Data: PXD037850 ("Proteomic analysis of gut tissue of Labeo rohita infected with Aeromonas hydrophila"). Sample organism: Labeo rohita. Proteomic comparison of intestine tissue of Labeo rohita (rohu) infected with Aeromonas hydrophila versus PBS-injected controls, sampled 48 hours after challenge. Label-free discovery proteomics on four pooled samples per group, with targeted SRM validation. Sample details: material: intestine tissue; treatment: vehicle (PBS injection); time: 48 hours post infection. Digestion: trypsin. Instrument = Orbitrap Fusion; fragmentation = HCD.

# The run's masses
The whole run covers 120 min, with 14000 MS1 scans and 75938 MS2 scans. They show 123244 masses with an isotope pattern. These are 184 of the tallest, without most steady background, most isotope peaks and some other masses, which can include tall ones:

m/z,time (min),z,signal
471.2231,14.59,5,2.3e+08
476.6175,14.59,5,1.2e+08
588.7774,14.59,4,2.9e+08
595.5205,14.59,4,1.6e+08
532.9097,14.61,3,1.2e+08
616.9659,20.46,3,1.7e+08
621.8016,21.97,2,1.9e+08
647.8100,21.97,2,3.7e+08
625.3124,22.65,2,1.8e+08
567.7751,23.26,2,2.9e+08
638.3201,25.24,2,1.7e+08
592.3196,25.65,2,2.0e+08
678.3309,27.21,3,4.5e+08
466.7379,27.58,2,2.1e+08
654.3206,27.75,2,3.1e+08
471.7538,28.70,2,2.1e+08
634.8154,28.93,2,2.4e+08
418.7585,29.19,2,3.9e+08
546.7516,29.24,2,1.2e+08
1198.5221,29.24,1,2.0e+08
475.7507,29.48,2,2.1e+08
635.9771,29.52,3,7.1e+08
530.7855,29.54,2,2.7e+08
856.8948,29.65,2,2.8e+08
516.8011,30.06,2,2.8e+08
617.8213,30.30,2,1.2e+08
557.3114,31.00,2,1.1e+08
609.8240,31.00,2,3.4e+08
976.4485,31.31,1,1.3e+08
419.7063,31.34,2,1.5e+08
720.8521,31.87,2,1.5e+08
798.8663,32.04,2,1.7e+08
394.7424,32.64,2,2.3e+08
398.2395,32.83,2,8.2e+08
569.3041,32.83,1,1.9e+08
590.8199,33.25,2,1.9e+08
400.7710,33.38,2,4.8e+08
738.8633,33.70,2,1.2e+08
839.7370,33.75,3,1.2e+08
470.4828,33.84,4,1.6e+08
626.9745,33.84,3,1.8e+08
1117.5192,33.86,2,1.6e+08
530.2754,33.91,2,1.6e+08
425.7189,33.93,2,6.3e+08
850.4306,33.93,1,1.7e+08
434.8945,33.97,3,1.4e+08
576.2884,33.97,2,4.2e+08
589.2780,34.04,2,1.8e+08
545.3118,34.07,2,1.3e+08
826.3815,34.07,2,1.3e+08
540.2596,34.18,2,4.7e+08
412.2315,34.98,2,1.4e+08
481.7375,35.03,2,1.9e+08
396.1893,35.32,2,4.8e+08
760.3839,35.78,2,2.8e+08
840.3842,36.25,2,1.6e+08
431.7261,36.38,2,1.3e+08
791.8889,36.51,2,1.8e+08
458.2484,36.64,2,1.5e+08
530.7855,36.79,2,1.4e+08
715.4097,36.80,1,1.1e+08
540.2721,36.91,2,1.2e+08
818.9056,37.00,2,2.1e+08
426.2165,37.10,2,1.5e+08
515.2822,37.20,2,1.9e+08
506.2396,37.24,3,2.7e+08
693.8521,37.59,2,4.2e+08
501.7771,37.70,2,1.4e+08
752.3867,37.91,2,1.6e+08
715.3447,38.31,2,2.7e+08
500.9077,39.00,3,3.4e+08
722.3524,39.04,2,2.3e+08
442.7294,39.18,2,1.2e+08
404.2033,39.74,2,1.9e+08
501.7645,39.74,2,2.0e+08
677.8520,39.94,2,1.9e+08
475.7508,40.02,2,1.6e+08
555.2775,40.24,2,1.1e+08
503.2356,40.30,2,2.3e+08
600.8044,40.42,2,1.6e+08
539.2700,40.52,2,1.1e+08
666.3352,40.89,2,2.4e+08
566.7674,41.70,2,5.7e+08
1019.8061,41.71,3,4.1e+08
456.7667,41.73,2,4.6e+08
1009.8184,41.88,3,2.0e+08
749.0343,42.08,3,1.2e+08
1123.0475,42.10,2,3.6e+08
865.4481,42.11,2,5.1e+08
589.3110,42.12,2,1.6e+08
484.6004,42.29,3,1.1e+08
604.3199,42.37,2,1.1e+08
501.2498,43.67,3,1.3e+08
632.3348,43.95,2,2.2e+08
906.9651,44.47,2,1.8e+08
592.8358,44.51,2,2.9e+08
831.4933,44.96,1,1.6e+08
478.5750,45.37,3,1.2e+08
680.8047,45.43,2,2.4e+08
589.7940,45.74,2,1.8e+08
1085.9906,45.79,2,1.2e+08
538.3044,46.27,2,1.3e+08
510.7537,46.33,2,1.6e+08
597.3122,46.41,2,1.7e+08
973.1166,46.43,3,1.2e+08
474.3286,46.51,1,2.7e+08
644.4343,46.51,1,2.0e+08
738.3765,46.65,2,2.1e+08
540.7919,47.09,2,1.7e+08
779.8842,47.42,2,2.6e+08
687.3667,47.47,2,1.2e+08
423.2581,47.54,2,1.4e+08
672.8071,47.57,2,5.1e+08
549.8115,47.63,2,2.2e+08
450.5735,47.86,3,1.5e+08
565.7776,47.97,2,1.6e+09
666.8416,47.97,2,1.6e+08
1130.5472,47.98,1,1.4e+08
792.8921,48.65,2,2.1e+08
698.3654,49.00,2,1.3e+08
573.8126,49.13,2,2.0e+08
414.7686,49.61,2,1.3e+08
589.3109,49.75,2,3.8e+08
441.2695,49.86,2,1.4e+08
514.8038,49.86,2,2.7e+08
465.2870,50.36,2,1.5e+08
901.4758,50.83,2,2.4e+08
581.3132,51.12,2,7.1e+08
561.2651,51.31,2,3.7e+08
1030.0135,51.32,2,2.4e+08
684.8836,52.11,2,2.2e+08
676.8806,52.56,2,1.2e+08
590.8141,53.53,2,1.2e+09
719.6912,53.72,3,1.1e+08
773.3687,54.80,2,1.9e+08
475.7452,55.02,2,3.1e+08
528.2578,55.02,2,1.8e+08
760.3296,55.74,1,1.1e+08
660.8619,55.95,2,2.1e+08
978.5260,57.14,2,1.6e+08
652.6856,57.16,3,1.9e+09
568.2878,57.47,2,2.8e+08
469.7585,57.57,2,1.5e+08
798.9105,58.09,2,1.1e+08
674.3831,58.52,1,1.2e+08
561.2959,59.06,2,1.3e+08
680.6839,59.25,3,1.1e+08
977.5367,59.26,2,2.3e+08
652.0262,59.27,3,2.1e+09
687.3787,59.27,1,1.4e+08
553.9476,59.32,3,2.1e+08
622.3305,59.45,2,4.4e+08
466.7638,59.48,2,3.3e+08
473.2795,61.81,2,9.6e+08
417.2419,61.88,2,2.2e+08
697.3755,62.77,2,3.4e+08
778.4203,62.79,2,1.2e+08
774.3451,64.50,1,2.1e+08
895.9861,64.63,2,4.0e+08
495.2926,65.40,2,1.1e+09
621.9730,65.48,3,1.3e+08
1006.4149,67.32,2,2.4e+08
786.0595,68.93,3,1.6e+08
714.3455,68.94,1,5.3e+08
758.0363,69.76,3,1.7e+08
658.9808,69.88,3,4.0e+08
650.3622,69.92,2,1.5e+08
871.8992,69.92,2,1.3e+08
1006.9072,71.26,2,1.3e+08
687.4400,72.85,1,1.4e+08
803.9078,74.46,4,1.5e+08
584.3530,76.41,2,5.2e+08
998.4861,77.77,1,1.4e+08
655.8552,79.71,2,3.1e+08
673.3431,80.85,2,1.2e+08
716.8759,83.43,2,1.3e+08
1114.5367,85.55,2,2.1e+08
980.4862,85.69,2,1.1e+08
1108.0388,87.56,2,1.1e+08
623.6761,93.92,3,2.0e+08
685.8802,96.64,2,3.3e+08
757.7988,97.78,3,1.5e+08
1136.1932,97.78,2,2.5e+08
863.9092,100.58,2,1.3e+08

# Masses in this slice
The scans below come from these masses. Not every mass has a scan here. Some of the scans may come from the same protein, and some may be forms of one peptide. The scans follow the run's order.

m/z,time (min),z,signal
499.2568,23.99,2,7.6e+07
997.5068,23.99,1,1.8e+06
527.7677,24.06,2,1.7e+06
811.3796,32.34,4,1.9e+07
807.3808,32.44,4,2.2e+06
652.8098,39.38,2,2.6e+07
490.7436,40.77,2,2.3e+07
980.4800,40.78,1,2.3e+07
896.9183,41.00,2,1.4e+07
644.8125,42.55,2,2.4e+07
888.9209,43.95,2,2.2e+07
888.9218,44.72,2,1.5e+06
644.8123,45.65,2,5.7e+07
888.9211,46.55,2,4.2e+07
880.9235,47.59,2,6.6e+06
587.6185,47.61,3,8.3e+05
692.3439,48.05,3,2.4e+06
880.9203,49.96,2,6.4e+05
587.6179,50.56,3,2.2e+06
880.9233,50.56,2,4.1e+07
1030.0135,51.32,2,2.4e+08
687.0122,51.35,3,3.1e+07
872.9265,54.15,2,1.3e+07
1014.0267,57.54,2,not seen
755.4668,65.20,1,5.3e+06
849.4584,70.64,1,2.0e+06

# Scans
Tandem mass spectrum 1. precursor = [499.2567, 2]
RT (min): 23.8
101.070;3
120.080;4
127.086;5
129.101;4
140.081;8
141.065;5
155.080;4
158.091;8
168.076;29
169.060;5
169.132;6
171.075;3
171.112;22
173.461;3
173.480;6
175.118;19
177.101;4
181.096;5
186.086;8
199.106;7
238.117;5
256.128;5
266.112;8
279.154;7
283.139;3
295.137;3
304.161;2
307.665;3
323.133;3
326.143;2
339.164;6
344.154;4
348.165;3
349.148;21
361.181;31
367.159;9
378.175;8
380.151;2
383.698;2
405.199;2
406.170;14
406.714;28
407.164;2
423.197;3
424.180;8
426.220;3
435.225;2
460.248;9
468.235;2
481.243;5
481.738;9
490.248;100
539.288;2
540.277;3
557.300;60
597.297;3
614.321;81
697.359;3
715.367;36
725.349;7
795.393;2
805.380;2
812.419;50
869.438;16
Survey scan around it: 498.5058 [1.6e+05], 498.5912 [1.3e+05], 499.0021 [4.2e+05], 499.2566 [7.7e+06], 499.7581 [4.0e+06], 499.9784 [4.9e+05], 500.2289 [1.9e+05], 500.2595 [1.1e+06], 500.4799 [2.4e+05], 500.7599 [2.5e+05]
Peak annotations:
175.118 → y(1)
304.161 → y(2)
361.181 → y(3)
460.248 → y(4)
557.300 → y(5)
279.154 → y(5)++
614.321 → y(6)
307.665 → y(6)++
715.367 → y(7)
812.419 → y(8)
406.714 → y(8)++
869.438 → y(9)
435.225 → y(9)++
186.086 → b(2)
283.139 → b(3)
344.154 → y(3)-NH3
539.288 → y(5)-H2O
540.277 → y(5)-NH3
597.297 → y(6)-NH3
697.359 → y(7)-H2O
795.393 → y(8)-NH3
426.220 → y(9)-H2O++
168.076 → b(2)-H2O
169.060 → b(2)-NH3
266.112 → b(3)-NH3
367.159 → b(4)-NH3
423.197 → b(5)-H2O
424.180 → b(5)-NH3
805.380 → b(9)-H2O
101.070 → a(1)
158.091 → a(2)
490.248 → parent-H2O++
127.086 → internal GP-CO
155.080 → internal GP
171.112 → internal PT-CO
181.096 → internal PT-H2O
199.106 → internal PT
238.117 → internal GPT-H2O
256.128 → internal GPT
Sequence: QGPTGPVGER (confidence 99%)
Source protein: Collagen alpha-1(I) chain (H4Q32_017025, A0ABQ8M7K3)

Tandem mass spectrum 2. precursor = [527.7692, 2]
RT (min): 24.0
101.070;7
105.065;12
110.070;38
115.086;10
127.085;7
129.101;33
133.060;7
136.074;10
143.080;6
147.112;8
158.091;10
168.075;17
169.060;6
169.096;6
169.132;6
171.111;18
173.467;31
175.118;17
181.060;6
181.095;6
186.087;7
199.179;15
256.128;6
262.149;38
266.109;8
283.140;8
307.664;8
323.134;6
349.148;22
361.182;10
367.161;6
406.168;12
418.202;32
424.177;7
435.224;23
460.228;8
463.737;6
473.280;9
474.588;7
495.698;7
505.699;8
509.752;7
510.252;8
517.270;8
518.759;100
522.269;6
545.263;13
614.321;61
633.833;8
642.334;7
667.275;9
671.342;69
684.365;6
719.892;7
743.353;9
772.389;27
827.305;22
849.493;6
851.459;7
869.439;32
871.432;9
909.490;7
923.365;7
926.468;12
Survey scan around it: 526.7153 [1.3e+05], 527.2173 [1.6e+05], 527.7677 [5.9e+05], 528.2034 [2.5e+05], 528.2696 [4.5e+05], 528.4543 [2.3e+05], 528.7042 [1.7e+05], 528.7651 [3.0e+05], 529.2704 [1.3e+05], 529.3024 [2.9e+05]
Compared with scan 1, this peptide measures about 57.02 Da heavier. Shared peaks include scan 1's b(2), b(3) and y(1). Shifted by that mass, divided by the ion's charge: that scan's y(2) to 361.182, y(3) to 418.202, y(4) to 517.270, y(5) to 614.321, y(5)++ to 307.664.
Peak annotations:
175.118 → y(1)
361.182 → y(2)
418.202 → y(3)
517.270 → y(4)
614.321 → y(5)
307.664 → y(5)++
671.342 → y(6)
772.389 → y(7)
869.439 → y(8)
435.224 → y(8)++
926.468 → y(9)
463.737 → y(9)++
186.087 → b(2)
283.140 → b(3)
168.075 → b(2)-H2O
169.060 → b(2)-NH3
266.109 → b(3)-NH3
367.161 → b(4)-NH3
424.177 → b(5)-NH3
101.070 → a(1)
158.091 → a(2)
518.759 → parent-H2O++
256.128 → internal GPT
Sequence: QGPTGPVGE[Carbamidomethyl]R (confidence 90%)
Source protein: Collagen alpha-1(I) chain (H4Q32_017025, A0ABQ8M7K3)

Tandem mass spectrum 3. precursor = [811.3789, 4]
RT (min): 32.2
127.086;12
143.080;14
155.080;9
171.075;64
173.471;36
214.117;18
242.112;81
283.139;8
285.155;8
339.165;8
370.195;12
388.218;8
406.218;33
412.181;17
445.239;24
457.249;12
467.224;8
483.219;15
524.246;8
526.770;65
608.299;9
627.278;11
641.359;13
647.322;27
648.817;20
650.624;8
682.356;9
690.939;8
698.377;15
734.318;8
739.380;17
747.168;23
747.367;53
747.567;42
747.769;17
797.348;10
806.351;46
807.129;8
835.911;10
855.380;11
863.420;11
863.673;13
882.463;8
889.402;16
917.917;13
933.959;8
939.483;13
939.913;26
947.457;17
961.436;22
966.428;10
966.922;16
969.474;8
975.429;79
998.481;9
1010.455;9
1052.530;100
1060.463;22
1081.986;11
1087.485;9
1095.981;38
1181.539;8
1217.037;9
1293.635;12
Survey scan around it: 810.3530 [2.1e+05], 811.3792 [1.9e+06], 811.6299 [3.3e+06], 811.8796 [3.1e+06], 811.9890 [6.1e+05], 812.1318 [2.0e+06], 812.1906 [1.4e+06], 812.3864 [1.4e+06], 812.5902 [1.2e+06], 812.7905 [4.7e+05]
Peak annotations:
388.218 → y(4)
445.239 → y(5)
641.359 → y(7)
698.377 → y(8)
406.218 → y(9)++
882.463 → y(10)
939.483 → y(11)
1052.530 → y(12)
526.770 → y(12)++
1293.635 → y(15)
647.322 → y(15)++
734.318 → b(15)++
806.351 → b(17)++
939.913 → b(20)++
975.429 → b(21)++
650.624 → b(21)+++
1060.463 → b(23)++
1095.981 → b(24)++
214.117 → y(5)-H2O++
835.911 → y(20)-H2O++
797.348 → b(17)-H2O++
966.428 → b(21)-H2O++
966.922 → b(21)-NH3++
242.112 → a(3)
127.086 → internal GP-CO
143.080 → internal P[Oxidation]G-CO
155.080 → internal GP
171.075 → internal P[Oxidation]G
339.165 → internal PP[Oxidation]GA
412.181 → internal P[Oxidation]GAP[Oxidation]G
457.249 → internal KGDR
483.219 → internal P[Oxidation]GAP[Oxidation]GA
Sequence: DGPP[Oxidation]GP[Oxidation]KGDRGETGNSGPP[Oxidation]GAP[Oxidation]GAP[Oxidation]GAP[Oxidation]GPVGPSGK (confidence 15%); alternatively DGP[Oxidation]P[Oxidation]GPKGDRGETGNSGPP[Oxidation]GAP[Oxidation]GAP[Oxidation]GAP[Oxidation]GPVGPSGK (confidence 15%)
The fragments leave the site open.
Source protein: Collagen alpha-1(I) chain (H4Q32_017025, A0ABQ8M7K3), if the peptide is right

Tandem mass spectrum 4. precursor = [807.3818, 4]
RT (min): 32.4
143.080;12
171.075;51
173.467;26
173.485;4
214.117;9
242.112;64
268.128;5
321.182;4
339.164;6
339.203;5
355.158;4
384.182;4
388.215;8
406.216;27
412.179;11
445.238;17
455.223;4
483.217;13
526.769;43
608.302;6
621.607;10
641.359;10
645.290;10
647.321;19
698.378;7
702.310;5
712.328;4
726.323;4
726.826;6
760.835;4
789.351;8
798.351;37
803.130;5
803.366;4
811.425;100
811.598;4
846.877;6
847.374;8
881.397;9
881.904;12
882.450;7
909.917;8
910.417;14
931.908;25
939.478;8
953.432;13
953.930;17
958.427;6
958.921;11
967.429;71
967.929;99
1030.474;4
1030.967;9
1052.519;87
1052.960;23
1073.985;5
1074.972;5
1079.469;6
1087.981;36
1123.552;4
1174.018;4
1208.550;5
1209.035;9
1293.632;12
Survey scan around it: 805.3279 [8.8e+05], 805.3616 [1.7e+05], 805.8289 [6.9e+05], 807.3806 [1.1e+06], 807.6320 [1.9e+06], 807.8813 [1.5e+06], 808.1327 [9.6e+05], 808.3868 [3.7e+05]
Peak annotations:
388.215 → y(4)
445.238 → y(5)
641.359 → y(7)
321.182 → y(7)++
698.378 → y(8)
811.425 → y(9)
406.216 → y(9)++
939.478 → y(11)
1052.519 → y(12)
526.769 → y(12)++
1293.632 → y(15)
647.321 → y(15)++
726.323 → b(15)++
798.351 → b(17)++
846.877 → b(18)++
931.908 → b(20)++
621.607 → b(20)+++
967.429 → b(21)++
645.290 → b(21)+++
1087.981 → b(24)++
214.117 → y(5)-H2O++
760.835 → b(16)-H2O++
789.351 → b(17)-H2O++
958.427 → b(21)-H2O++
958.921 → b(21)-NH3++
1079.469 → b(24)-NH3++
242.112 → a(3)
143.080 → internal P[Oxidation]G-CO
171.075 → internal P[Oxidation]G
268.128 → internal GPP[Oxidation]
339.164 → internal PP[Oxidation]GA
355.158 → internal SGPP[Oxidation]
412.179 → internal P[Oxidation]GAP[Oxidation]G
483.217 → internal P[Oxidation]GAP[Oxidation]GA
726.826 → b(15)++ isotope
847.374 → b(18)++ isotope
967.929 → b(21)++ isotope
Sequence: DGPP[Oxidation]GPKGDRGETGNSGPP[Oxidation]GAP[Oxidation]GAP[Oxidation]GAP[Oxidation]GPVGPSGK (confidence 30%)
Source protein: Collagen alpha-1(I) chain (H4Q32_017025, A0ABQ8M7K3), if the peptide is right

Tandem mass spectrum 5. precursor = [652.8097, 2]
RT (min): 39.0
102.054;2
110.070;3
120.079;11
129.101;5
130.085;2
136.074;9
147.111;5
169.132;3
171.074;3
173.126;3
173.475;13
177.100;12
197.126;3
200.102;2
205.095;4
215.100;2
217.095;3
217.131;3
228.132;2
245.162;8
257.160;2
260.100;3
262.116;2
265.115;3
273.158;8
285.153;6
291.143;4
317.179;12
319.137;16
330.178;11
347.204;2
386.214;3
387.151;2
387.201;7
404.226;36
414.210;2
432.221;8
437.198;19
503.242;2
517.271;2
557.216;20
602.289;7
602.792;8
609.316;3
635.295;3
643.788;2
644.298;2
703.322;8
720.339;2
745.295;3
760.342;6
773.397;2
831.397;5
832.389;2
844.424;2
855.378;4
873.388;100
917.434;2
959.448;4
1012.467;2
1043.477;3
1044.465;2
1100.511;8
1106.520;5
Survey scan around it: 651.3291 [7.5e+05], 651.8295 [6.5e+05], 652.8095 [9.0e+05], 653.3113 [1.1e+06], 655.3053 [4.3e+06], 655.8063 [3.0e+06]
Peak annotations:
147.111 → y(1)
317.179 → y(3)
503.242 → y(5)
703.322 → y(7)
760.342 → y(8)
873.388 → y(9)
437.198 → y(9)++
1100.511 → y(12)
205.095 → b(2)
262.116 → b(3)
319.137 → b(4)
432.221 → b(5)
602.289 → b(7)
129.101 → y(1)-H2O
130.085 → y(1)-NH3
855.378 → y(9)-H2O
414.210 → b(5)-H2O
177.100 → a(2)
291.143 → a(4)
404.226 → a(5)
171.074 → internal P[Oxidation]G
228.132 → internal GGL
387.151 → internal P[Oxidation]SGE
557.216 → internal P[Oxidation]GP[Oxidation]SGE
102.054 → immonium E
120.079 → immonium F
Sequence: GFGGLP[Oxidation]GP[Oxidation]SGEP[Oxidation]GK (confidence 75%)
Source protein: Collagen alpha-1(I) chain (H4Q32_017025, A0ABQ8M7K3), if the peptide is right

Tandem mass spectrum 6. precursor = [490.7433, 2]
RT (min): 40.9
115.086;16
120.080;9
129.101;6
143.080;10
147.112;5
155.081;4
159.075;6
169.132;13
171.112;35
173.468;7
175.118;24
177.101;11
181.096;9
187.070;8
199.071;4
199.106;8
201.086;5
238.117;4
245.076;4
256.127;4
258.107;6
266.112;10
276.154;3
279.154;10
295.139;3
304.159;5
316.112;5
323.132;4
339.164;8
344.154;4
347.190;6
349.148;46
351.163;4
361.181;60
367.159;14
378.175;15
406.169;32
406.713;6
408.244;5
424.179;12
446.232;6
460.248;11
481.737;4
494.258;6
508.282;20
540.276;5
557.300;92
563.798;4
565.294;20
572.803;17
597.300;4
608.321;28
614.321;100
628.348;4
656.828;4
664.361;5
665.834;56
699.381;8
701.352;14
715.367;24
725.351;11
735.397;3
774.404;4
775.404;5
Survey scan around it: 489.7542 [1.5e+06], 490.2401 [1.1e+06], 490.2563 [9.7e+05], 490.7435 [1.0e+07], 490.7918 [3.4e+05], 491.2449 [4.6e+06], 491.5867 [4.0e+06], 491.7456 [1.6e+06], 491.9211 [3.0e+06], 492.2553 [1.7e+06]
Relative to scan 1, the neutral mass is about 17.03 Da lighter. Shared peaks include that scan's y(2), y(3), y(4), y(5), y(5)++, y(6), y(7) and y(8)++. Shifted by that mass: that scan's b(3) to 266.112.
Peak annotations:
175.118 → y(1)
304.159 → y(2)
361.181 → y(3)
460.248 → y(4)
557.300 → y(5)
279.154 → y(5)++
614.321 → y(6)
715.367 → y(7)
406.713 → y(8)++
266.112 → b(3)
367.159 → b(4)
424.179 → b(5)
344.154 → y(3)-NH3
540.276 → y(5)-NH3
597.300 → y(6)-NH3
349.148 → b(4)-H2O
406.169 → b(5)-H2O
238.117 → a(3)
339.164 → a(4)
481.737 → parent-H2O++
155.081 → internal GP
159.075 → internal TG
171.112 → internal PT-CO
181.096 → internal PT-H2O
187.070 → internal GE
199.106 → internal PT
256.127 → internal GPT
Sequence: [Gln->pyro-Glu]-QGPTGPVGER (confidence 99%)
Source protein: Collagen alpha-1(I) chain (H4Q32_017025, A0ABQ8M7K3)

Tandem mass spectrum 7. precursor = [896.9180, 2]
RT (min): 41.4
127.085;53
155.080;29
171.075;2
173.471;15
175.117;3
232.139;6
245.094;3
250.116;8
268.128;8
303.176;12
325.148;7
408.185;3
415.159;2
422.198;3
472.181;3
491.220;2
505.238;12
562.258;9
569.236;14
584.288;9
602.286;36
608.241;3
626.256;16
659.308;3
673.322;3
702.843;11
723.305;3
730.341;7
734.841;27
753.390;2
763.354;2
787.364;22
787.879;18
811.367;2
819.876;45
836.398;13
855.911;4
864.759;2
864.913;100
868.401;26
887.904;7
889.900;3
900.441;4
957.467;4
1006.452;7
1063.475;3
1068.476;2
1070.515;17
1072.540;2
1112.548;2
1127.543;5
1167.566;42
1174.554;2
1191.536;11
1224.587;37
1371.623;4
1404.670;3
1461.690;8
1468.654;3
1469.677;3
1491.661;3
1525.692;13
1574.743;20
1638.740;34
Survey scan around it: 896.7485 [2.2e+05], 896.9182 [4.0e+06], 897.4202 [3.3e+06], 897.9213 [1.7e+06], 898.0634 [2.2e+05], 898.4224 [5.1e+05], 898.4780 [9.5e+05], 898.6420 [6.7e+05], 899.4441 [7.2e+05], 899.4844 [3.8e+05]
Peak annotations:
175.117 → y(1)
232.139 → y(2)
303.176 → y(3)
602.286 → y(6)
673.322 → y(7)
730.341 → y(8)
787.364 → y(9)
900.441 → y(10)
957.467 → y(11)
1070.515 → y(12)
1167.566 → y(13)
584.288 → y(13)++
1224.587 → y(14)
1371.623 → y(15)
734.841 → y(16)++
1525.692 → y(17)
763.354 → y(17)++
1638.740 → y(18)
819.876 → y(18)++
868.401 → y(19)++
155.080 → b(2)
268.128 → b(3)
325.148 → b(4)
422.198 → b(5)
569.236 → b(6)
626.256 → b(7)
723.305 → b(8)
1006.452 → b(11)
1063.475 → b(12)
1191.536 → b(14)
1404.670 → y(16)-CH4SO
702.843 → y(16)-CH4SO++
1461.690 → y(17)-CH4SO
1574.743 → y(18)-CH4SO
787.879 → y(18)-CH4SO++
811.367 → y(18)-NH3++
836.398 → y(19)-CH4SO++
250.116 → b(3)-H2O
505.238 → b(6)-CH4SO
562.258 → b(7)-CH4SO
608.241 → b(7)-H2O
659.308 → b(8)-CH4SO
1127.543 → b(14)-CH4SO
127.085 → a(2)
864.913 → parent-CH4SO++
887.904 → parent-H2O++
171.075 → internal P[Oxidation]G
245.094 → internal PM[Oxidation]
415.159 → internal P[Oxidation]GPM[Oxidation]
472.181 → internal P[Oxidation]GPM[Oxidation]G
Sequence: GPP[Oxidation]GPM[Oxidation]GPP[Oxidation]GLGGAP[Oxidation]GEAGR (confidence 75%)
Source protein: Collagen alpha-1(I) chain (H4Q32_017025, A0ABQ8M7K3), if the peptide is right

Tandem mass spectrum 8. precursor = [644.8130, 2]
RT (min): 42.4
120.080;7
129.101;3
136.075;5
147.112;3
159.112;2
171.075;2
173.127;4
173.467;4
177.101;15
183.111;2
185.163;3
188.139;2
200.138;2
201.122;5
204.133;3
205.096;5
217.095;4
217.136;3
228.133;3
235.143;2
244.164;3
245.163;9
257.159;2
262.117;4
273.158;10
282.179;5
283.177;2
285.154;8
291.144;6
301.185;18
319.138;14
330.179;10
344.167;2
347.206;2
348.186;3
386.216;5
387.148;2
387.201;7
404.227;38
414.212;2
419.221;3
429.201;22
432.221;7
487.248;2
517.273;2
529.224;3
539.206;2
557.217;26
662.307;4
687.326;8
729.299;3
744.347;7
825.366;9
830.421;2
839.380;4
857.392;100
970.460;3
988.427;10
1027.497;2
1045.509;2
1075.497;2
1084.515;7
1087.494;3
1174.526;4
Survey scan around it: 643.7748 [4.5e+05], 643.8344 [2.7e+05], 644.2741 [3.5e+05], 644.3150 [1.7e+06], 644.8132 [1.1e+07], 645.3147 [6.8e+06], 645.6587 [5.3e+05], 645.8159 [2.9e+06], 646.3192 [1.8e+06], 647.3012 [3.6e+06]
Peak annotations:
147.112 → y(1)
204.133 → y(2)
301.185 → y(3)
487.248 → y(5)
687.326 → y(7)
344.167 → y(7)++
744.347 → y(8)
857.392 → y(9)
429.201 → y(9)++
1027.497 → y(11)
1084.515 → y(12)
205.096 → b(2)
262.117 → b(3)
319.138 → b(4)
432.221 → b(5)
988.427 → b(11)
129.101 → y(1)-H2O
283.177 → y(3)-H2O
839.380 → y(9)-H2O
414.212 → b(5)-H2O
177.101 → a(2)
291.144 → a(4)
404.227 → a(5)
171.075 → internal P[Oxidation]G
228.133 → internal GGL
387.148 → internal P[Oxidation]SGE
557.217 → internal P[Oxidation]GP[Oxidation]SGE
120.080 → immonium F
Sequence: GFGGLP[Oxidation]GP[Oxidation]SGEPGK (confidence 75%)
Source protein: Collagen alpha-1(I) chain (H4Q32_017025, A0ABQ8M7K3), if the peptide is right

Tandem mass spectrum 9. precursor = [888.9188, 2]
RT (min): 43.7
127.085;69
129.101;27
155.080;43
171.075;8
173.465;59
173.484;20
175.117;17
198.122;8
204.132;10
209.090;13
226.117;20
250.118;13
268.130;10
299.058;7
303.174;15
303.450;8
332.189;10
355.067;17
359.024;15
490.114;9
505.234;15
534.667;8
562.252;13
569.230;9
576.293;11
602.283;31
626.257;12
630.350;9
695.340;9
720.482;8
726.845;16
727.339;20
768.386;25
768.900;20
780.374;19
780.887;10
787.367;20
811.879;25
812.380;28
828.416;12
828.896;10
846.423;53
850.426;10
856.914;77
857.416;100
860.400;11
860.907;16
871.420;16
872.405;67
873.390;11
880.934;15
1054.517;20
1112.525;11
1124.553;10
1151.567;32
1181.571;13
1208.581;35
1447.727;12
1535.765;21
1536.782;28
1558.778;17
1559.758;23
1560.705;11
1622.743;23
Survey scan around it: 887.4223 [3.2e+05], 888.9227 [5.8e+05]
Peak annotations:
175.117 → y(1)
303.174 → y(3)
602.283 → y(6)
787.367 → y(9)
1054.517 → y(12)
1151.567 → y(13)
576.293 → y(13)++
1208.581 → y(14)
726.845 → y(16)++
1622.743 → y(18)
811.879 → y(18)++
860.400 → y(19)++
155.080 → b(2)
268.130 → b(3)
569.230 → b(6)
626.257 → b(7)
250.118 → b(3)-H2O
505.234 → b(6)-CH4SO
127.085 → a(2)
856.914 → parent-CH4SO++
812.380 → y(18)++ isotope
857.416 → parent-CH4SO++ isotope
860.907 → y(19)++ isotope
Sequence: GPP[Oxidation]GPM[Oxidation]GPPGLGGAP[Oxidation]GEAGR (confidence 60%); alternatively GPP[Oxidation]GP[Oxidation]MGPPGLGGAP[Oxidation]GEAGR (confidence 15%)
The fragments leave the site open.
Source protein: Collagen alpha-1(I) chain (H4Q32_017025, A0ABQ8M7K3), if the peptide is right

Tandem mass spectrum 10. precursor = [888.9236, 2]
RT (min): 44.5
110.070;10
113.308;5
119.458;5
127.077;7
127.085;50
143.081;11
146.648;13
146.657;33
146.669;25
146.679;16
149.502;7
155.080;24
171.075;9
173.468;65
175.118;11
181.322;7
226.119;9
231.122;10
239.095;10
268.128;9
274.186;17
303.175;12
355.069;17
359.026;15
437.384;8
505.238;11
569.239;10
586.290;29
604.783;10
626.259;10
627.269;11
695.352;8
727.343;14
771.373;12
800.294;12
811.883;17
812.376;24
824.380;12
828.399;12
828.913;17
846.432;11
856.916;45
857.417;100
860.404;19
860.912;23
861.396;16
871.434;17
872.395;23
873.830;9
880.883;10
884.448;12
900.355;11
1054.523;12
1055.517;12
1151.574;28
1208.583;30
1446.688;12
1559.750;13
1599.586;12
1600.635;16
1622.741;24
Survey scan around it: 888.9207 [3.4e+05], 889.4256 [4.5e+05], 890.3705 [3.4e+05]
Peak annotations:
175.118 → y(1)
303.175 → y(3)
586.290 → y(6)
771.373 → y(9)
884.448 → y(10)
1054.523 → y(12)
1151.574 → y(13)
1208.583 → y(14)
1622.741 → y(18)
811.883 → y(18)++
860.404 → y(19)++
155.080 → b(2)
268.128 → b(3)
569.239 → b(6)
626.259 → b(7)
505.238 → b(6)-CH4SO
127.085 → a(2)
856.916 → parent-CH4SO++
226.119 → internal GAP
860.912 → y(19)++ isotope
1055.517 → y(12) isotope
Sequence: GPP[Oxidation]GPM[Oxidation]GPP[Oxidation]GLGGAPGEAGR (confidence 60%); alternatively GPP[Oxidation]GP[Oxidation]MGPP[Oxidation]GLGGAPGEAGR (confidence 15%)
The fragments leave the site open.
Source protein: Collagen alpha-1(I) chain (H4Q32_017025, A0ABQ8M7K3), if the peptide is right

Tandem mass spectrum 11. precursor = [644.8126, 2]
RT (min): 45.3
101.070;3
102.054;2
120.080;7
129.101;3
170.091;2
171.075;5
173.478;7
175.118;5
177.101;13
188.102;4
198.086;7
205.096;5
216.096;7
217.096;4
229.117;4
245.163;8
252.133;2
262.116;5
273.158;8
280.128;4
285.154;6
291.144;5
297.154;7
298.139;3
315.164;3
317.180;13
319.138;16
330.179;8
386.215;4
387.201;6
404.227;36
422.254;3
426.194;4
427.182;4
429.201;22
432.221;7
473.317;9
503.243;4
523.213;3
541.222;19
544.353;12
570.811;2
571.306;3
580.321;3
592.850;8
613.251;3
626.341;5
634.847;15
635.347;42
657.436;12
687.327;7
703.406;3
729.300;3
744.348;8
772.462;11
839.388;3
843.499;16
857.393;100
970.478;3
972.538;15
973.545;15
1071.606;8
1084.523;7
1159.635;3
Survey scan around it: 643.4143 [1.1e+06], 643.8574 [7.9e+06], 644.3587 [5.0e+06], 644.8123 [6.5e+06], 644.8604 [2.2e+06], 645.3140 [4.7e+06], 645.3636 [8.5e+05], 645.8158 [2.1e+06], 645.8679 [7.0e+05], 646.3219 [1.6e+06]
Peak annotations:
317.180 → y(3)
503.243 → y(5)
687.327 → y(7)
744.348 → y(8)
857.393 → y(9)
429.201 → y(9)++
970.478 → y(10)
1084.523 → y(12)
205.096 → b(2)
262.116 → b(3)
319.138 → b(4)
432.221 → b(5)
129.101 → y(1)-H2O
839.388 → y(9)-H2O
177.101 → a(2)
291.144 → a(4)
404.227 → a(5)
541.222 → internal P[Oxidation]GPSGE
102.054 → immonium E
120.080 → immonium F
Sequence: GFGGLP[Oxidation]GPSGEP[Oxidation]GK (confidence 75%)
Source protein: Collagen alpha-1(I) chain (H4Q32_017025, A0ABQ8M7K3), if the peptide is right

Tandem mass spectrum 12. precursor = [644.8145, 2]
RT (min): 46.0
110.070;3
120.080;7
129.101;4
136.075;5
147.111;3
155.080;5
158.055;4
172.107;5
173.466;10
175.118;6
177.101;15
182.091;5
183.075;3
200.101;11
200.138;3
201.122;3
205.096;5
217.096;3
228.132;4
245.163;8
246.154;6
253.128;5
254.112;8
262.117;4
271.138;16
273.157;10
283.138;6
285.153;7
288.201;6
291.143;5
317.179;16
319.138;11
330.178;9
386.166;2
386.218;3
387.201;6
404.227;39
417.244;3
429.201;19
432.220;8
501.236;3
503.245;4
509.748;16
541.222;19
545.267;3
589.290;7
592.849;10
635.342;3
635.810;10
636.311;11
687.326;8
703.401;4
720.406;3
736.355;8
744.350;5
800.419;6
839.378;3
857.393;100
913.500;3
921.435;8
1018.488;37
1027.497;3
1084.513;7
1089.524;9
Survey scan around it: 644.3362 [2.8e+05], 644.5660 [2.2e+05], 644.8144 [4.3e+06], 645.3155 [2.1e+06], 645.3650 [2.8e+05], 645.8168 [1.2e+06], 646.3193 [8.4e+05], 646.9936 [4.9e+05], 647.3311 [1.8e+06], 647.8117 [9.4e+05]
Peak annotations:
147.111 → y(1)
317.179 → y(3)
503.245 → y(5)
687.326 → y(7)
744.350 → y(8)
857.393 → y(9)
429.201 → y(9)++
1027.497 → y(11)
1084.513 → y(12)
205.096 → b(2)
262.117 → b(3)
319.138 → b(4)
432.220 → b(5)
545.267 → b(6)
129.101 → y(1)-H2O
839.378 → y(9)-H2O
177.101 → a(2)
291.143 → a(4)
404.227 → a(5)
155.080 → internal GP
228.132 → internal GGL
541.222 → internal P[Oxidation]GPSGE
120.080 → immonium F
Sequence: GFGGLP[Oxidation]GPSGEP[Oxidation]GK (confidence 75%)
Source protein: Collagen alpha-1(I) chain (H4Q32_017025, A0ABQ8M7K3), if the peptide is right

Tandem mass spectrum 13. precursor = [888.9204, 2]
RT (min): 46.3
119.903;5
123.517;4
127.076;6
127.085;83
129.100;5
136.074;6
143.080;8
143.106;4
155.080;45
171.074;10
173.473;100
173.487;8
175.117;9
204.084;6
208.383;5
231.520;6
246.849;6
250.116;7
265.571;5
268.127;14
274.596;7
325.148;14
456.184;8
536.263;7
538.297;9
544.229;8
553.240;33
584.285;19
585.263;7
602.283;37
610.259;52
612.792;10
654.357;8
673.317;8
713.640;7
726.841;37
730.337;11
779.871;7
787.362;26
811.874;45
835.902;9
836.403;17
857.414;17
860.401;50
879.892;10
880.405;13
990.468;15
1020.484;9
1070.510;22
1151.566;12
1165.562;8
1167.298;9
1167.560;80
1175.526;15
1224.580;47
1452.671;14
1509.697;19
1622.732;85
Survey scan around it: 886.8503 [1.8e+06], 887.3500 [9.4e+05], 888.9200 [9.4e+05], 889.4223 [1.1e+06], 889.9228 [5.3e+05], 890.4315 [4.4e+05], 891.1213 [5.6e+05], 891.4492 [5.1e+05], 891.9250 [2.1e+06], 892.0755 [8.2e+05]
Peak annotations:
175.117 → y(1)
602.283 → y(6)
673.317 → y(7)
730.337 → y(8)
787.362 → y(9)
1070.510 → y(12)
1167.560 → y(13)
584.285 → y(13)++
1224.580 → y(14)
612.792 → y(14)++
1452.671 → y(16)
726.841 → y(16)++
1509.697 → y(17)
1622.732 → y(18)
811.874 → y(18)++
860.401 → y(19)++
155.080 → b(2)
268.127 → b(3)
325.148 → b(4)
553.240 → b(6)
610.259 → b(7)
990.468 → b(11)
1175.526 → b(14)
585.263 → y(6)-NH3
250.116 → b(3)-H2O
127.085 → a(2)
880.405 → parent-NH3++
143.080 → internal P[Oxidation]G-CO
171.074 → internal P[Oxidation]G
456.184 → internal P[Oxidation]GPMG
Sequence: GPP[Oxidation]GPMGPP[Oxidation]GLGGAP[Oxidation]GEAGR (confidence 75%)
Source protein: Collagen alpha-1(I) chain (H4Q32_017025, A0ABQ8M7K3), if the peptide is right

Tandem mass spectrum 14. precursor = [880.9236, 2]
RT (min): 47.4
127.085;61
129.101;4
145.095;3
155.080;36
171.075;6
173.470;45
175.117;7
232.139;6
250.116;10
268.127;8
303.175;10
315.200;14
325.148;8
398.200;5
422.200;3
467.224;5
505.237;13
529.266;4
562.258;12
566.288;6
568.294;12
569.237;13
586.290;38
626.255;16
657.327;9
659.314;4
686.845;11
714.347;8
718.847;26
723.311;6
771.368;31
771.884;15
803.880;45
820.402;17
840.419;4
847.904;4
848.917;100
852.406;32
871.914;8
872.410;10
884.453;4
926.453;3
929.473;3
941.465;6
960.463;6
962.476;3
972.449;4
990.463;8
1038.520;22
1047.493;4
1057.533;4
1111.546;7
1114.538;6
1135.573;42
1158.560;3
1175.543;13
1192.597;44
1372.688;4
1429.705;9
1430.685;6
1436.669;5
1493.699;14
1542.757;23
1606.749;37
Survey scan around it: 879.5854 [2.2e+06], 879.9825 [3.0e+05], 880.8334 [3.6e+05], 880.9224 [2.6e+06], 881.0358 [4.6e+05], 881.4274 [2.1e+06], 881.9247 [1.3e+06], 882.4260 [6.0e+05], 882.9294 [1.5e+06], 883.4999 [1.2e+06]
Peak annotations:
175.117 → y(1)
232.139 → y(2)
303.175 → y(3)
586.290 → y(6)
657.327 → y(7)
714.347 → y(8)
771.368 → y(9)
884.453 → y(10)
941.465 → y(11)
1038.520 → y(12)
1135.573 → y(13)
568.294 → y(13)++
1192.597 → y(14)
718.847 → y(16)++
1493.699 → y(17)
1606.749 → y(18)
803.880 → y(18)++
852.406 → y(19)++
155.080 → b(2)
268.127 → b(3)
325.148 → b(4)
422.200 → b(5)
569.237 → b(6)
626.255 → b(7)
723.311 → b(8)
990.463 → b(11)
1047.493 → b(12)
1175.543 → b(14)
1372.688 → y(16)-CH4SO
686.845 → y(16)-CH4SO++
1429.705 → y(17)-CH4SO
1542.757 → y(18)-CH4SO
771.884 → y(18)-CH4SO++
820.402 → y(19)-CH4SO++
250.116 → b(3)-H2O
505.237 → b(6)-CH4SO
562.258 → b(7)-CH4SO
659.314 → b(8)-CH4SO
972.449 → b(11)-H2O
1111.546 → b(14)-CH4SO
127.085 → a(2)
848.917 → parent-CH4SO++
871.914 → parent-H2O++
872.410 → parent-NH3++
171.075 → internal P[Oxidation]G
Sequence: GPP[Oxidation]GPM[Oxidation]GPPGLGGAPGEAGR (confidence 85%)
Source protein: Collagen alpha-1(I) chain (H4Q32_017025, A0ABQ8M7K3)

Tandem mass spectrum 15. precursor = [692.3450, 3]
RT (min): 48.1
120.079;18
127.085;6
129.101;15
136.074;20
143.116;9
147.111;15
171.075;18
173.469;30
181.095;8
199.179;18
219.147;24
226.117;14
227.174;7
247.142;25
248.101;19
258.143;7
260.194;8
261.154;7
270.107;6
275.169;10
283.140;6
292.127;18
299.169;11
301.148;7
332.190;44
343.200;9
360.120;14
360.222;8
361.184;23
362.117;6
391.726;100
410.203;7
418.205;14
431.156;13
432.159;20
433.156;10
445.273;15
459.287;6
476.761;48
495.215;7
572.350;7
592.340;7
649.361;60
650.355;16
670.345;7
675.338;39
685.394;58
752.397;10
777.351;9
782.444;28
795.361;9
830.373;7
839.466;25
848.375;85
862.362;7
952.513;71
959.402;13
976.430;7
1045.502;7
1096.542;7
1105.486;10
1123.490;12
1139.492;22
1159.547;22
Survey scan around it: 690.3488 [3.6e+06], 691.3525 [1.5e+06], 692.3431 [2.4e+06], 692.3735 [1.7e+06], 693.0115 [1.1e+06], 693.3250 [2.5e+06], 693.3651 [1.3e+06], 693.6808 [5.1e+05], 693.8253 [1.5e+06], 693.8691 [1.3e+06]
Peak annotations:
572.350 → y(6)
685.394 → y(7)
343.200 → y(7)++
782.444 → y(8)
391.726 → y(8)++
839.466 → y(9)
952.513 → y(10)
476.761 → y(10)++
301.148 → b(4)
795.361 → b(10)
1123.490 → b(14)
226.117 → b(3)-H2O
283.140 → b(4)-H2O
495.215 → b(6)-H2O
777.351 → b(10)-H2O
1105.486 → b(14)-H2O
270.107 → internal GPD
410.203 → internal PAGP[Oxidation]A
Sequence: GSVGPDGPAGP[Oxidation]AGSP[Oxidation]GPP[Oxidation]GVIGAR (confidence 35%)
Source protein: Collagen alpha-1(I) chain (H4Q32_017025, A0ABQ8M7K3), if the peptide is right

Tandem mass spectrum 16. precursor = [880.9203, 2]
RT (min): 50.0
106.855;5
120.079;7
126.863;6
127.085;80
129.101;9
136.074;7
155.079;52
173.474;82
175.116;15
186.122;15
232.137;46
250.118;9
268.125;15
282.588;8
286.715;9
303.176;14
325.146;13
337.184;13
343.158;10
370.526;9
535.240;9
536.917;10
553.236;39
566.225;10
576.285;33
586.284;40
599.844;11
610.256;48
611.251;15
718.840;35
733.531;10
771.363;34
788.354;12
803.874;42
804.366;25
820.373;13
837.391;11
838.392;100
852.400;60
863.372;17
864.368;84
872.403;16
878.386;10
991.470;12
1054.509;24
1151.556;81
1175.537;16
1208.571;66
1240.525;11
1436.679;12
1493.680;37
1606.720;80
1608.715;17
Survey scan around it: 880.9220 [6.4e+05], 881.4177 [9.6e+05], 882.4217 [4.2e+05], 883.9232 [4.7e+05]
Same precursor as scan 14, but 3 min later. A modification may sit on another residue here, which would move the fragments between the two sites. Shared peaks include that scan's y(1), y(2), y(3), y(6), y(9), y(16)++, y(18)++ and y(19)++.
Peak annotations:
175.116 → y(1)
232.137 → y(2)
303.176 → y(3)
586.284 → y(6)
771.363 → y(9)
1054.509 → y(12)
1151.556 → y(13)
576.285 → y(13)++
1436.679 → y(16)
718.840 → y(16)++
803.874 → y(18)++
852.400 → y(19)++
155.079 → b(2)
268.125 → b(3)
325.146 → b(4)
553.236 → b(6)
610.256 → b(7)
1175.537 → b(14)
250.118 → b(3)-H2O
127.085 → a(2)
872.403 → parent-NH3++
Sequence: GPP[Oxidation]GPMGPP[Oxidation]GLGGAPGEAGR (confidence 75%)
Source protein: Collagen alpha-1(I) chain (H4Q32_017025, A0ABQ8M7K3), if the peptide is right

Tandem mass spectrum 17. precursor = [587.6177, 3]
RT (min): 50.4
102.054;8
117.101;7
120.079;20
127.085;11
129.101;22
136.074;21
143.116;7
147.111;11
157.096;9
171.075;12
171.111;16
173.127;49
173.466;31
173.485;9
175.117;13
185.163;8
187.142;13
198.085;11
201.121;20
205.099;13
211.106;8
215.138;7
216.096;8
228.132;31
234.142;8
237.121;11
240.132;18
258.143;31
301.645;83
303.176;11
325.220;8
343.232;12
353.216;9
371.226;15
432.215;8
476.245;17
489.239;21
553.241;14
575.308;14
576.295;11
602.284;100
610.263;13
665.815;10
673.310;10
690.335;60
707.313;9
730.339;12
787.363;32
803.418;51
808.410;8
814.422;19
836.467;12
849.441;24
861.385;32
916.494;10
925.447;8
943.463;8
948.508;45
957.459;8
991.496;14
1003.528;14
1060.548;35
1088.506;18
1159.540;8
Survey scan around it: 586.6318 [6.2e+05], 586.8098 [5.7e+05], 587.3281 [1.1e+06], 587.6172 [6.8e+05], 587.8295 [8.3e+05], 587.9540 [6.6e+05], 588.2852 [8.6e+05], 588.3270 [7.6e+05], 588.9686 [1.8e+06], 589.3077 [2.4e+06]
Peak annotations:
175.117 → y(1)
303.176 → y(3)
432.215 → y(4)
489.239 → y(5)
602.284 → y(6)
301.645 → y(6)++
673.310 → y(7)
730.339 → y(8)
787.363 → y(9)
957.459 → y(11)
576.295 → y(13)++
553.241 → b(6)
610.263 → b(7)
707.313 → b(8)
861.385 → b(10)
1088.506 → b(13)
1159.540 → b(14)
127.085 → a(2)
240.132 → a(3)
228.132 → internal GLG
102.054 → immonium E
Sequence: GPP[Oxidation]GPMGPPGLGGAP[Oxidation]GEAGR (confidence 40%); alternatively GP[Oxidation]PGPMGPPGLGGAP[Oxidation]GEAGR (confidence 25%)
The fragments leave the site open.
Source protein: Collagen alpha-1(I) chain (H4Q32_017025, A0ABQ8M7K3), if the peptide is right

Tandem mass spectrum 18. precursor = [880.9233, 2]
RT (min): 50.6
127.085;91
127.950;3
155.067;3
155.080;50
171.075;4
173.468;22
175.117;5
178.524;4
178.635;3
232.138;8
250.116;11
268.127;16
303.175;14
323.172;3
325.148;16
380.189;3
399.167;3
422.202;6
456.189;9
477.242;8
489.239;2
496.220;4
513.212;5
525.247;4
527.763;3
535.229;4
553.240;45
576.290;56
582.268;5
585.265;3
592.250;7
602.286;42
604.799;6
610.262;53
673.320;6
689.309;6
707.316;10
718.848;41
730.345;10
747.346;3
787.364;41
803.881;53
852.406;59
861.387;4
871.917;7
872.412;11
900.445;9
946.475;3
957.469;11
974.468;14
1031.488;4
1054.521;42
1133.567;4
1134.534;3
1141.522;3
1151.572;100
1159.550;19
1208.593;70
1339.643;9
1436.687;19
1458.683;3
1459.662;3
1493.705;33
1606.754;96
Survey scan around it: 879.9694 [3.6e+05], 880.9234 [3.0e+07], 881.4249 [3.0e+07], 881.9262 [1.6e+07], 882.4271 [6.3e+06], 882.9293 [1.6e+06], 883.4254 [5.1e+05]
The same precursor as scan 14, but 3 min later. A modification may sit on another residue here, which would move the fragments between the two sites. Shared peaks include that scan's y(1), y(2), y(3), y(16)++, y(17), y(18), y(18)++ and y(19)++.
Peak annotations:
175.117 → y(1)
232.138 → y(2)
303.175 → y(3)
489.239 → y(5)
602.286 → y(6)
673.320 → y(7)
730.345 → y(8)
787.364 → y(9)
900.445 → y(10)
957.469 → y(11)
1054.521 → y(12)
527.763 → y(12)++
1151.572 → y(13)
576.290 → y(13)++
1208.593 → y(14)
604.799 → y(14)++
1339.643 → y(15)
1436.687 → y(16)
718.848 → y(16)++
1493.705 → y(17)
1606.754 → y(18)
803.881 → y(18)++
852.406 → y(19)++
155.080 → b(2)
268.127 → b(3)
325.148 → b(4)
422.202 → b(5)
553.240 → b(6)
610.262 → b(7)
707.316 → b(8)
861.387 → b(10)
974.468 → b(11)
1031.488 → b(12)
1159.550 → b(14)
585.265 → y(6)-NH3
1133.567 → y(13)-H2O
250.116 → b(3)-H2O
535.229 → b(6)-H2O
592.250 → b(7)-H2O
689.309 → b(8)-H2O
127.085 → a(2)
525.247 → a(6)
582.268 → a(7)
946.475 → a(11)
871.917 → parent-H2O++
872.412 → parent-NH3++
171.075 → internal P[Oxidation]G
399.167 → internal P[Oxidation]GPM
456.189 → internal P[Oxidation]GPMG
496.220 → internal PP[Oxidation]GPM
Sequence: GPP[Oxidation]GPMGPPGLGGAP[Oxidation]GEAGR (confidence 90%)
Source protein: Collagen alpha-1(I) chain (H4Q32_017025, A0ABQ8M7K3)

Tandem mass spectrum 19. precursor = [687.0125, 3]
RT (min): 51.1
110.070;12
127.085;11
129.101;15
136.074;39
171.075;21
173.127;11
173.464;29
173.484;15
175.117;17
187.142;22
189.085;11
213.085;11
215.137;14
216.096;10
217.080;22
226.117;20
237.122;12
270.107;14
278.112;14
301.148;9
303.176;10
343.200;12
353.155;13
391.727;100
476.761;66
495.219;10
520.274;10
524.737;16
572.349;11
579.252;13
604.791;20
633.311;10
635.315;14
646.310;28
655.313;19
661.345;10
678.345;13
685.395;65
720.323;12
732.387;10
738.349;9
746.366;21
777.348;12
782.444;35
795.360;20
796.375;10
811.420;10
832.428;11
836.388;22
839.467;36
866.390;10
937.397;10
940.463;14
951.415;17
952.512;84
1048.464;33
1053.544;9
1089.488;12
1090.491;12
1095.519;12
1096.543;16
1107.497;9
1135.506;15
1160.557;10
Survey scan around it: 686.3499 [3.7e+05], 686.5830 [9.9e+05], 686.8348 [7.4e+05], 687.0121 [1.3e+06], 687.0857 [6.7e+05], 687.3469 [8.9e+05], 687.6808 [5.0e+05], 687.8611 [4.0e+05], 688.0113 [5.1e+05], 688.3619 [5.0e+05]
Peak annotations:
175.117 → y(1)
303.176 → y(3)
572.349 → y(6)
685.395 → y(7)
343.200 → y(7)++
782.444 → y(8)
391.727 → y(8)++
839.467 → y(9)
952.512 → y(10)
476.761 → y(10)++
520.274 → y(11)++
661.345 → y(15)++
301.148 → b(4)
795.360 → b(10)
1107.497 → b(14)
226.117 → b(3)-H2O
495.219 → b(6)-H2O
720.323 → b(9)-H2O
777.348 → b(10)-H2O
1089.488 → b(14)-H2O
171.075 → internal P[Oxidation]G
213.085 → internal PD
216.096 → internal AGS
270.107 → internal GPD
1090.491 → b(14)-H2O isotope
Sequence: GSVGPDGPAGPAGSP[Oxidation]GPP[Oxidation]GVIGAR (confidence 40%)
Source protein: Collagen alpha-1(I) chain (H4Q32_017025, A0ABQ8M7K3), if the peptide is right

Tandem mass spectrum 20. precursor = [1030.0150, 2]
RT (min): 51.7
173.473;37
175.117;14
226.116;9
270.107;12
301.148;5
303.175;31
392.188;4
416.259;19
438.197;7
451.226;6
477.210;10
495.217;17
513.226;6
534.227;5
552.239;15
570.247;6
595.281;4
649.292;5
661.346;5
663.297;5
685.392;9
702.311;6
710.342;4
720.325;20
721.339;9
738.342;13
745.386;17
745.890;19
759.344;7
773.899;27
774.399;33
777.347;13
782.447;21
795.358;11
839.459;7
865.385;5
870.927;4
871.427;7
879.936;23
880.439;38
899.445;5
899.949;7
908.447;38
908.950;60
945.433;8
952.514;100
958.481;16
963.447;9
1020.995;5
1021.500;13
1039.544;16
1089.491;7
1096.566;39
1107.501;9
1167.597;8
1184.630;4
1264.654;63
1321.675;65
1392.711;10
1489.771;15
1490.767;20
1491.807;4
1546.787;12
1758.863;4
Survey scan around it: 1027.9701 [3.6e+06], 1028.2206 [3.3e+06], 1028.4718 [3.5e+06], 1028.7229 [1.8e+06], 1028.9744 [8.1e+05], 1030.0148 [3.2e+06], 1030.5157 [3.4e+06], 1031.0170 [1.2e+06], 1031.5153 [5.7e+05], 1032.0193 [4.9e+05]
Peak annotations:
175.117 → y(1)
303.175 → y(3)
416.259 → y(4)
685.392 → y(7)
782.447 → y(8)
952.514 → y(10)
1039.544 → y(11)
1096.566 → y(12)
1167.597 → y(13)
1264.654 → y(14)
1321.675 → y(15)
661.346 → y(15)++
1392.711 → y(16)
1489.771 → y(17)
745.386 → y(17)++
1546.787 → y(18)
773.899 → y(18)++
1758.863 → y(20)
879.936 → y(20)++
908.447 → y(21)++
301.148 → b(4)
513.226 → b(6)
570.247 → b(7)
738.342 → b(9)
795.358 → b(10)
963.447 → b(12)
1107.501 → b(14)
870.927 → y(20)-H2O++
871.427 → y(20)-NH3++
899.445 → y(21)-H2O++
226.116 → b(3)-H2O
495.217 → b(6)-H2O
552.239 → b(7)-H2O
649.292 → b(8)-H2O
720.325 → b(9)-H2O
777.347 → b(10)-H2O
945.433 → b(12)-H2O
1089.491 → b(14)-H2O
710.342 → a(9)
1020.995 → parent-H2O++
1021.500 → parent-NH3++
270.107 → internal GPD
438.197 → internal PDGPA
451.226 → internal PAGPAG
745.890 → y(17)++ isotope
774.399 → y(18)++ isotope
880.439 → y(20)++ isotope
899.949 → y(21)-H2O++ isotope
908.950 → y(21)++ isotope
1490.767 → y(17) isotope
Sequence: GSVGPDGPAGPAGSP[Oxidation]GPP[Oxidation]GVIGAR (confidence 75%)
Source protein: Collagen alpha-1(I) chain (H4Q32_017025, A0ABQ8M7K3), if the peptide is right

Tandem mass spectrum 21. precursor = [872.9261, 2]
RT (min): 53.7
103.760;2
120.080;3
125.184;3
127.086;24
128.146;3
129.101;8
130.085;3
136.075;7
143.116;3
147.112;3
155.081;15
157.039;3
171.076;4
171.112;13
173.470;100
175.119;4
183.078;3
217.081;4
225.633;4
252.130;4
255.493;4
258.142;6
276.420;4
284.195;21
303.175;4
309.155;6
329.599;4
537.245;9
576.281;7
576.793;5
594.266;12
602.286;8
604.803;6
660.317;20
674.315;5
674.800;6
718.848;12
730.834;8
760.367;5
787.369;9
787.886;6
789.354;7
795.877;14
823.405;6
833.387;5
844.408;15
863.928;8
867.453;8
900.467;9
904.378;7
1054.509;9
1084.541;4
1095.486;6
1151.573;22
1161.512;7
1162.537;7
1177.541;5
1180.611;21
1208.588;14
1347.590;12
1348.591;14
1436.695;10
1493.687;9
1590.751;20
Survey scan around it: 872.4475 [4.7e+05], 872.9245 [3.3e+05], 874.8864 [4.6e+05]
Compared with scan 18, this peptide measures about 15.99 Da lighter. Recurring here: that scan's y(12), y(13), y(13)++, y(14), y(14)++, y(16), y(16)++ and y(17). Shifted by that mass: scan 18's b(3) to 252.130, b(4) to 309.155, b(6) to 537.245, b(7) to 594.266, y(18) to 1590.751.
Peak annotations:
175.119 → y(1)
303.175 → y(3)
602.286 → y(6)
787.369 → y(9)
900.467 → y(10)
1054.509 → y(12)
1151.573 → y(13)
576.281 → y(13)++
1208.588 → y(14)
604.803 → y(14)++
1436.695 → y(16)
718.848 → y(16)++
1493.687 → y(17)
1590.751 → y(18)
795.877 → y(18)++
844.408 → y(19)++
155.081 → b(2)
252.130 → b(3)
309.155 → b(4)
537.245 → b(6)
594.266 → b(7)
127.086 → a(2)
863.928 → parent-H2O++
Sequence: GPPGPMGPPGLGGAP[Oxidation]GEAGR (confidence 99%)
Source protein: Collagen alpha-1(I) chain (H4Q32_017025, A0ABQ8M7K3)
Likely interfering peptide: VALIWEKDEPGTEEK [z=2] - y(1) 147.112, b(2) 171.112, b(3) 284.195, y(6) 660.317, y(7) 789.354, y(8) 904.378, y(10) 1161.512, y(11) 1347.590

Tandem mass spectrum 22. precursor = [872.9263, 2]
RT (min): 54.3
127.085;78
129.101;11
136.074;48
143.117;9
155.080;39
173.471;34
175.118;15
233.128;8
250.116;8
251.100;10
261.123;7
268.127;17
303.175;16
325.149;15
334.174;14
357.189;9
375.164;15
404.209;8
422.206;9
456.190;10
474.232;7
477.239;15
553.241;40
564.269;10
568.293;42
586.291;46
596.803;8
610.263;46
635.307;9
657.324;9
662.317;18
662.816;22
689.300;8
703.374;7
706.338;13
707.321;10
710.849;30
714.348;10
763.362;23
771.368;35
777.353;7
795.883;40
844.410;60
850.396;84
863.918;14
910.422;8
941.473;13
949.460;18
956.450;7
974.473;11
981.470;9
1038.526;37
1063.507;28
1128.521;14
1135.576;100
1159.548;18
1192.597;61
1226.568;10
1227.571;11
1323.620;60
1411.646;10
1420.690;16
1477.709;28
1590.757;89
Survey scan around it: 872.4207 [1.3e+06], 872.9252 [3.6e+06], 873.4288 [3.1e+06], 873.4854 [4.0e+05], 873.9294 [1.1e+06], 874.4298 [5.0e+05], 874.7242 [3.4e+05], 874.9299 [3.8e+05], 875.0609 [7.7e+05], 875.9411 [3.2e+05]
Same precursor as scan 21. A modification may sit on another residue here, which would move the fragments between the two sites. The peaks in common include scan 21's b(2), y(1), y(3), y(18), y(18)++ and y(19)++.
Peak annotations:
175.118 → y(1)
303.175 → y(3)
586.291 → y(6)
657.324 → y(7)
714.348 → y(8)
771.368 → y(9)
941.473 → y(11)
1038.526 → y(12)
1135.576 → y(13)
568.293 → y(13)++
1192.597 → y(14)
596.803 → y(14)++
662.317 → y(15)++
1420.690 → y(16)
710.849 → y(16)++
1477.709 → y(17)
1590.757 → y(18)
795.883 → y(18)++
844.410 → y(19)++
155.080 → b(2)
268.127 → b(3)
325.149 → b(4)
553.241 → b(6)
610.263 → b(7)
974.473 → b(11)
1159.548 → b(14)
250.116 → b(3)-H2O
689.300 → b(8)-H2O
127.085 → a(2)
863.918 → parent-H2O++
456.190 → internal P[Oxidation]GPMG
662.816 → y(15)++ isotope
Sequence: GPP[Oxidation]GPMGPPGLGGAPGEAGR (confidence 99%)
Source protein: Collagen alpha-1(I) chain (H4Q32_017025, A0ABQ8M7K3)
Likely interfering peptide: GLYSPYNVSGAASASGSR [z=2] - b(3) 334.174, y(5) 477.239, y(6) 564.269, y(7) 635.307, y(8) 706.338, y(9) 763.362, y(10) 850.396, y(11) 949.460, y(12) 1063.507, y(13) 1226.568, y(14) 1323.620

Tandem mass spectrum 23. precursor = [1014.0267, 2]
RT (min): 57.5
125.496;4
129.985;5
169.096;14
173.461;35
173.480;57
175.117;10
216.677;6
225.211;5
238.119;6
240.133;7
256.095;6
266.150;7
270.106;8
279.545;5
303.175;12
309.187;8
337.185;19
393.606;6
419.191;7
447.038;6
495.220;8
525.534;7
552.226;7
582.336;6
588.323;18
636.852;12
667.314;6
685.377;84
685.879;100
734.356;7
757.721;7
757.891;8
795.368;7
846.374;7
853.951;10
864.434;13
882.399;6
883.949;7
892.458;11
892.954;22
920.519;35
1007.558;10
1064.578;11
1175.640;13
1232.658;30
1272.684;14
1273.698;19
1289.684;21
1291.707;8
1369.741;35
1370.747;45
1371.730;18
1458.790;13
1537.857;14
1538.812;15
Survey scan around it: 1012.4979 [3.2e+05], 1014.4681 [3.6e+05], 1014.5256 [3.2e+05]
Peak annotations:
175.117 → y(1)
303.175 → y(3)
920.519 → y(10)
1007.558 → y(11)
1064.578 → y(12)
1232.658 → y(14)
1289.684 → y(15)
757.891 → y(18)++
892.458 → y(21)++
667.314 → b(8)
795.368 → b(10)
1272.684 → y(15)-NH3
883.949 → y(21)-NH3++
495.220 → b(6)-H2O
552.226 → b(7)-H2O
270.106 → internal GPD
892.954 → y(21)++ isotope
1273.698 → y(15)-NH3 isotope
Sequence: GSVGPDGPAGPAGSPGPPGVIGAR (confidence 90%)
Source protein: Collagen alpha-1(I) chain (H4Q32_017025, A0ABQ8M7K3)

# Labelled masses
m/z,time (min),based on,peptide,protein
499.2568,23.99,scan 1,QGPTGPVGER,Collagen alpha-1(I) chain (A0ABQ8M7K3)
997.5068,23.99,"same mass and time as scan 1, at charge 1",QGPTGPVGER,Collagen alpha-1(I) chain (A0ABQ8M7K3)
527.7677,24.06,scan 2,QGPTGPVGE[Carbamidomethyl]R,Collagen alpha-1(I) chain (A0ABQ8M7K3)
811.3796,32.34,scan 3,DGPP[Oxidation]GP[Oxidation]KGDRGETGNSGPP[Oxidation]GAP[Oxidation]GAP[Oxidation]GAP[Oxidation]GPVGPSGK (only a guess),"Collagen alpha-1(I) chain (A0ABQ8M7K3), if the peptide is right"
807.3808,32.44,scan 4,DGPP[Oxidation]GPKGDRGETGNSGPP[Oxidation]GAP[Oxidation]GAP[Oxidation]GAP[Oxidation]GPVGPSGK (only a guess),"Collagen alpha-1(I) chain (A0ABQ8M7K3), if the peptide is right"
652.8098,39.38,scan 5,GFGGLP[Oxidation]GP[Oxidation]SGEP[Oxidation]GK (uncertain),"Collagen alpha-1(I) chain (A0ABQ8M7K3), if the peptide is right"
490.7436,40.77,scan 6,[Gln->pyro-Glu]-QGPTGPVGER,Collagen alpha-1(I) chain (A0ABQ8M7K3)
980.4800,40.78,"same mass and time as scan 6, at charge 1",[Gln->pyro-Glu]-QGPTGPVGER,Collagen alpha-1(I) chain (A0ABQ8M7K3)
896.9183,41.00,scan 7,GPP[Oxidation]GPM[Oxidation]GPP[Oxidation]GLGGAP[Oxidation]GEAGR (uncertain),"Collagen alpha-1(I) chain (A0ABQ8M7K3), if the peptide is right"
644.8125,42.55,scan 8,GFGGLP[Oxidation]GP[Oxidation]SGEPGK (uncertain),"Collagen alpha-1(I) chain (A0ABQ8M7K3), if the peptide is right"
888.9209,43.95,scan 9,GPP[Oxidation]GPM[Oxidation]GPPGLGGAP[Oxidation]GEAGR (uncertain),"Collagen alpha-1(I) chain (A0ABQ8M7K3), if the peptide is right"
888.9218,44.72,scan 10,GPP[Oxidation]GPM[Oxidation]GPP[Oxidation]GLGGAPGEAGR (uncertain),"Collagen alpha-1(I) chain (A0ABQ8M7K3), if the peptide is right"
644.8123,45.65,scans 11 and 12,GFGGLP[Oxidation]GPSGEP[Oxidation]GK (uncertain),"Collagen alpha-1(I) chain (A0ABQ8M7K3), if the peptide is right"
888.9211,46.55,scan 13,GPP[Oxidation]GPMGPP[Oxidation]GLGGAP[Oxidation]GEAGR (uncertain),"Collagen alpha-1(I) chain (A0ABQ8M7K3), if the peptide is right"
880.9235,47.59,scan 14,GPP[Oxidation]GPM[Oxidation]GPPGLGGAPGEAGR,Collagen alpha-1(I) chain (A0ABQ8M7K3)
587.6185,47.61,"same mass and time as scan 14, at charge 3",GPP[Oxidation]GPM[Oxidation]GPPGLGGAPGEAGR,Collagen alpha-1(I) chain (A0ABQ8M7K3)
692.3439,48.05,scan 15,GSVGPDGPAGP[Oxidation]AGSP[Oxidation]GPP[Oxidation]GVIGAR (only a guess),"Collagen alpha-1(I) chain (A0ABQ8M7K3), if the peptide is right"
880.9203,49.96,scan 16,GPP[Oxidation]GPMGPP[Oxidation]GLGGAPGEAGR (uncertain),"Collagen alpha-1(I) chain (A0ABQ8M7K3), if the peptide is right"
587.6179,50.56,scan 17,GPP[Oxidation]GPMGPPGLGGAP[Oxidation]GEAGR (only a guess),"Collagen alpha-1(I) chain (A0ABQ8M7K3), if the peptide is right"
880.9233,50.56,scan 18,GPP[Oxidation]GPMGPPGLGGAP[Oxidation]GEAGR,Collagen alpha-1(I) chain (A0ABQ8M7K3)
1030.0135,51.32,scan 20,GSVGPDGPAGPAGSP[Oxidation]GPP[Oxidation]GVIGAR (uncertain),"Collagen alpha-1(I) chain (A0ABQ8M7K3), if the peptide is right"
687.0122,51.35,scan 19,GSVGPDGPAGPAGSP[Oxidation]GPP[Oxidation]GVIGAR (only a guess),"Collagen alpha-1(I) chain (A0ABQ8M7K3), if the peptide is right"
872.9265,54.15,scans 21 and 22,GPP[Oxidation]GPMGPPGLGGAPGEAGR,Collagen alpha-1(I) chain (A0ABQ8M7K3)
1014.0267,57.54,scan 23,GSVGPDGPAGPAGSPGPPGVIGAR,Collagen alpha-1(I) chain (A0ABQ8M7K3)
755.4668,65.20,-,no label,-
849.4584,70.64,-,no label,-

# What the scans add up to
- Scans 1, 2, 6, 14, 18, 21, 22 and 23: 3 peptides of Collagen alpha-1(I) chain (H4Q32_017025, A0ABQ8M7K3). These scans cover residues 916-939 and 966-995 of its 1468 residues. Scans 3, 4, 5, 7, 8, 9, 10, 11, 12, 13, 15, 16, 17, 19 and 20 may belong here too.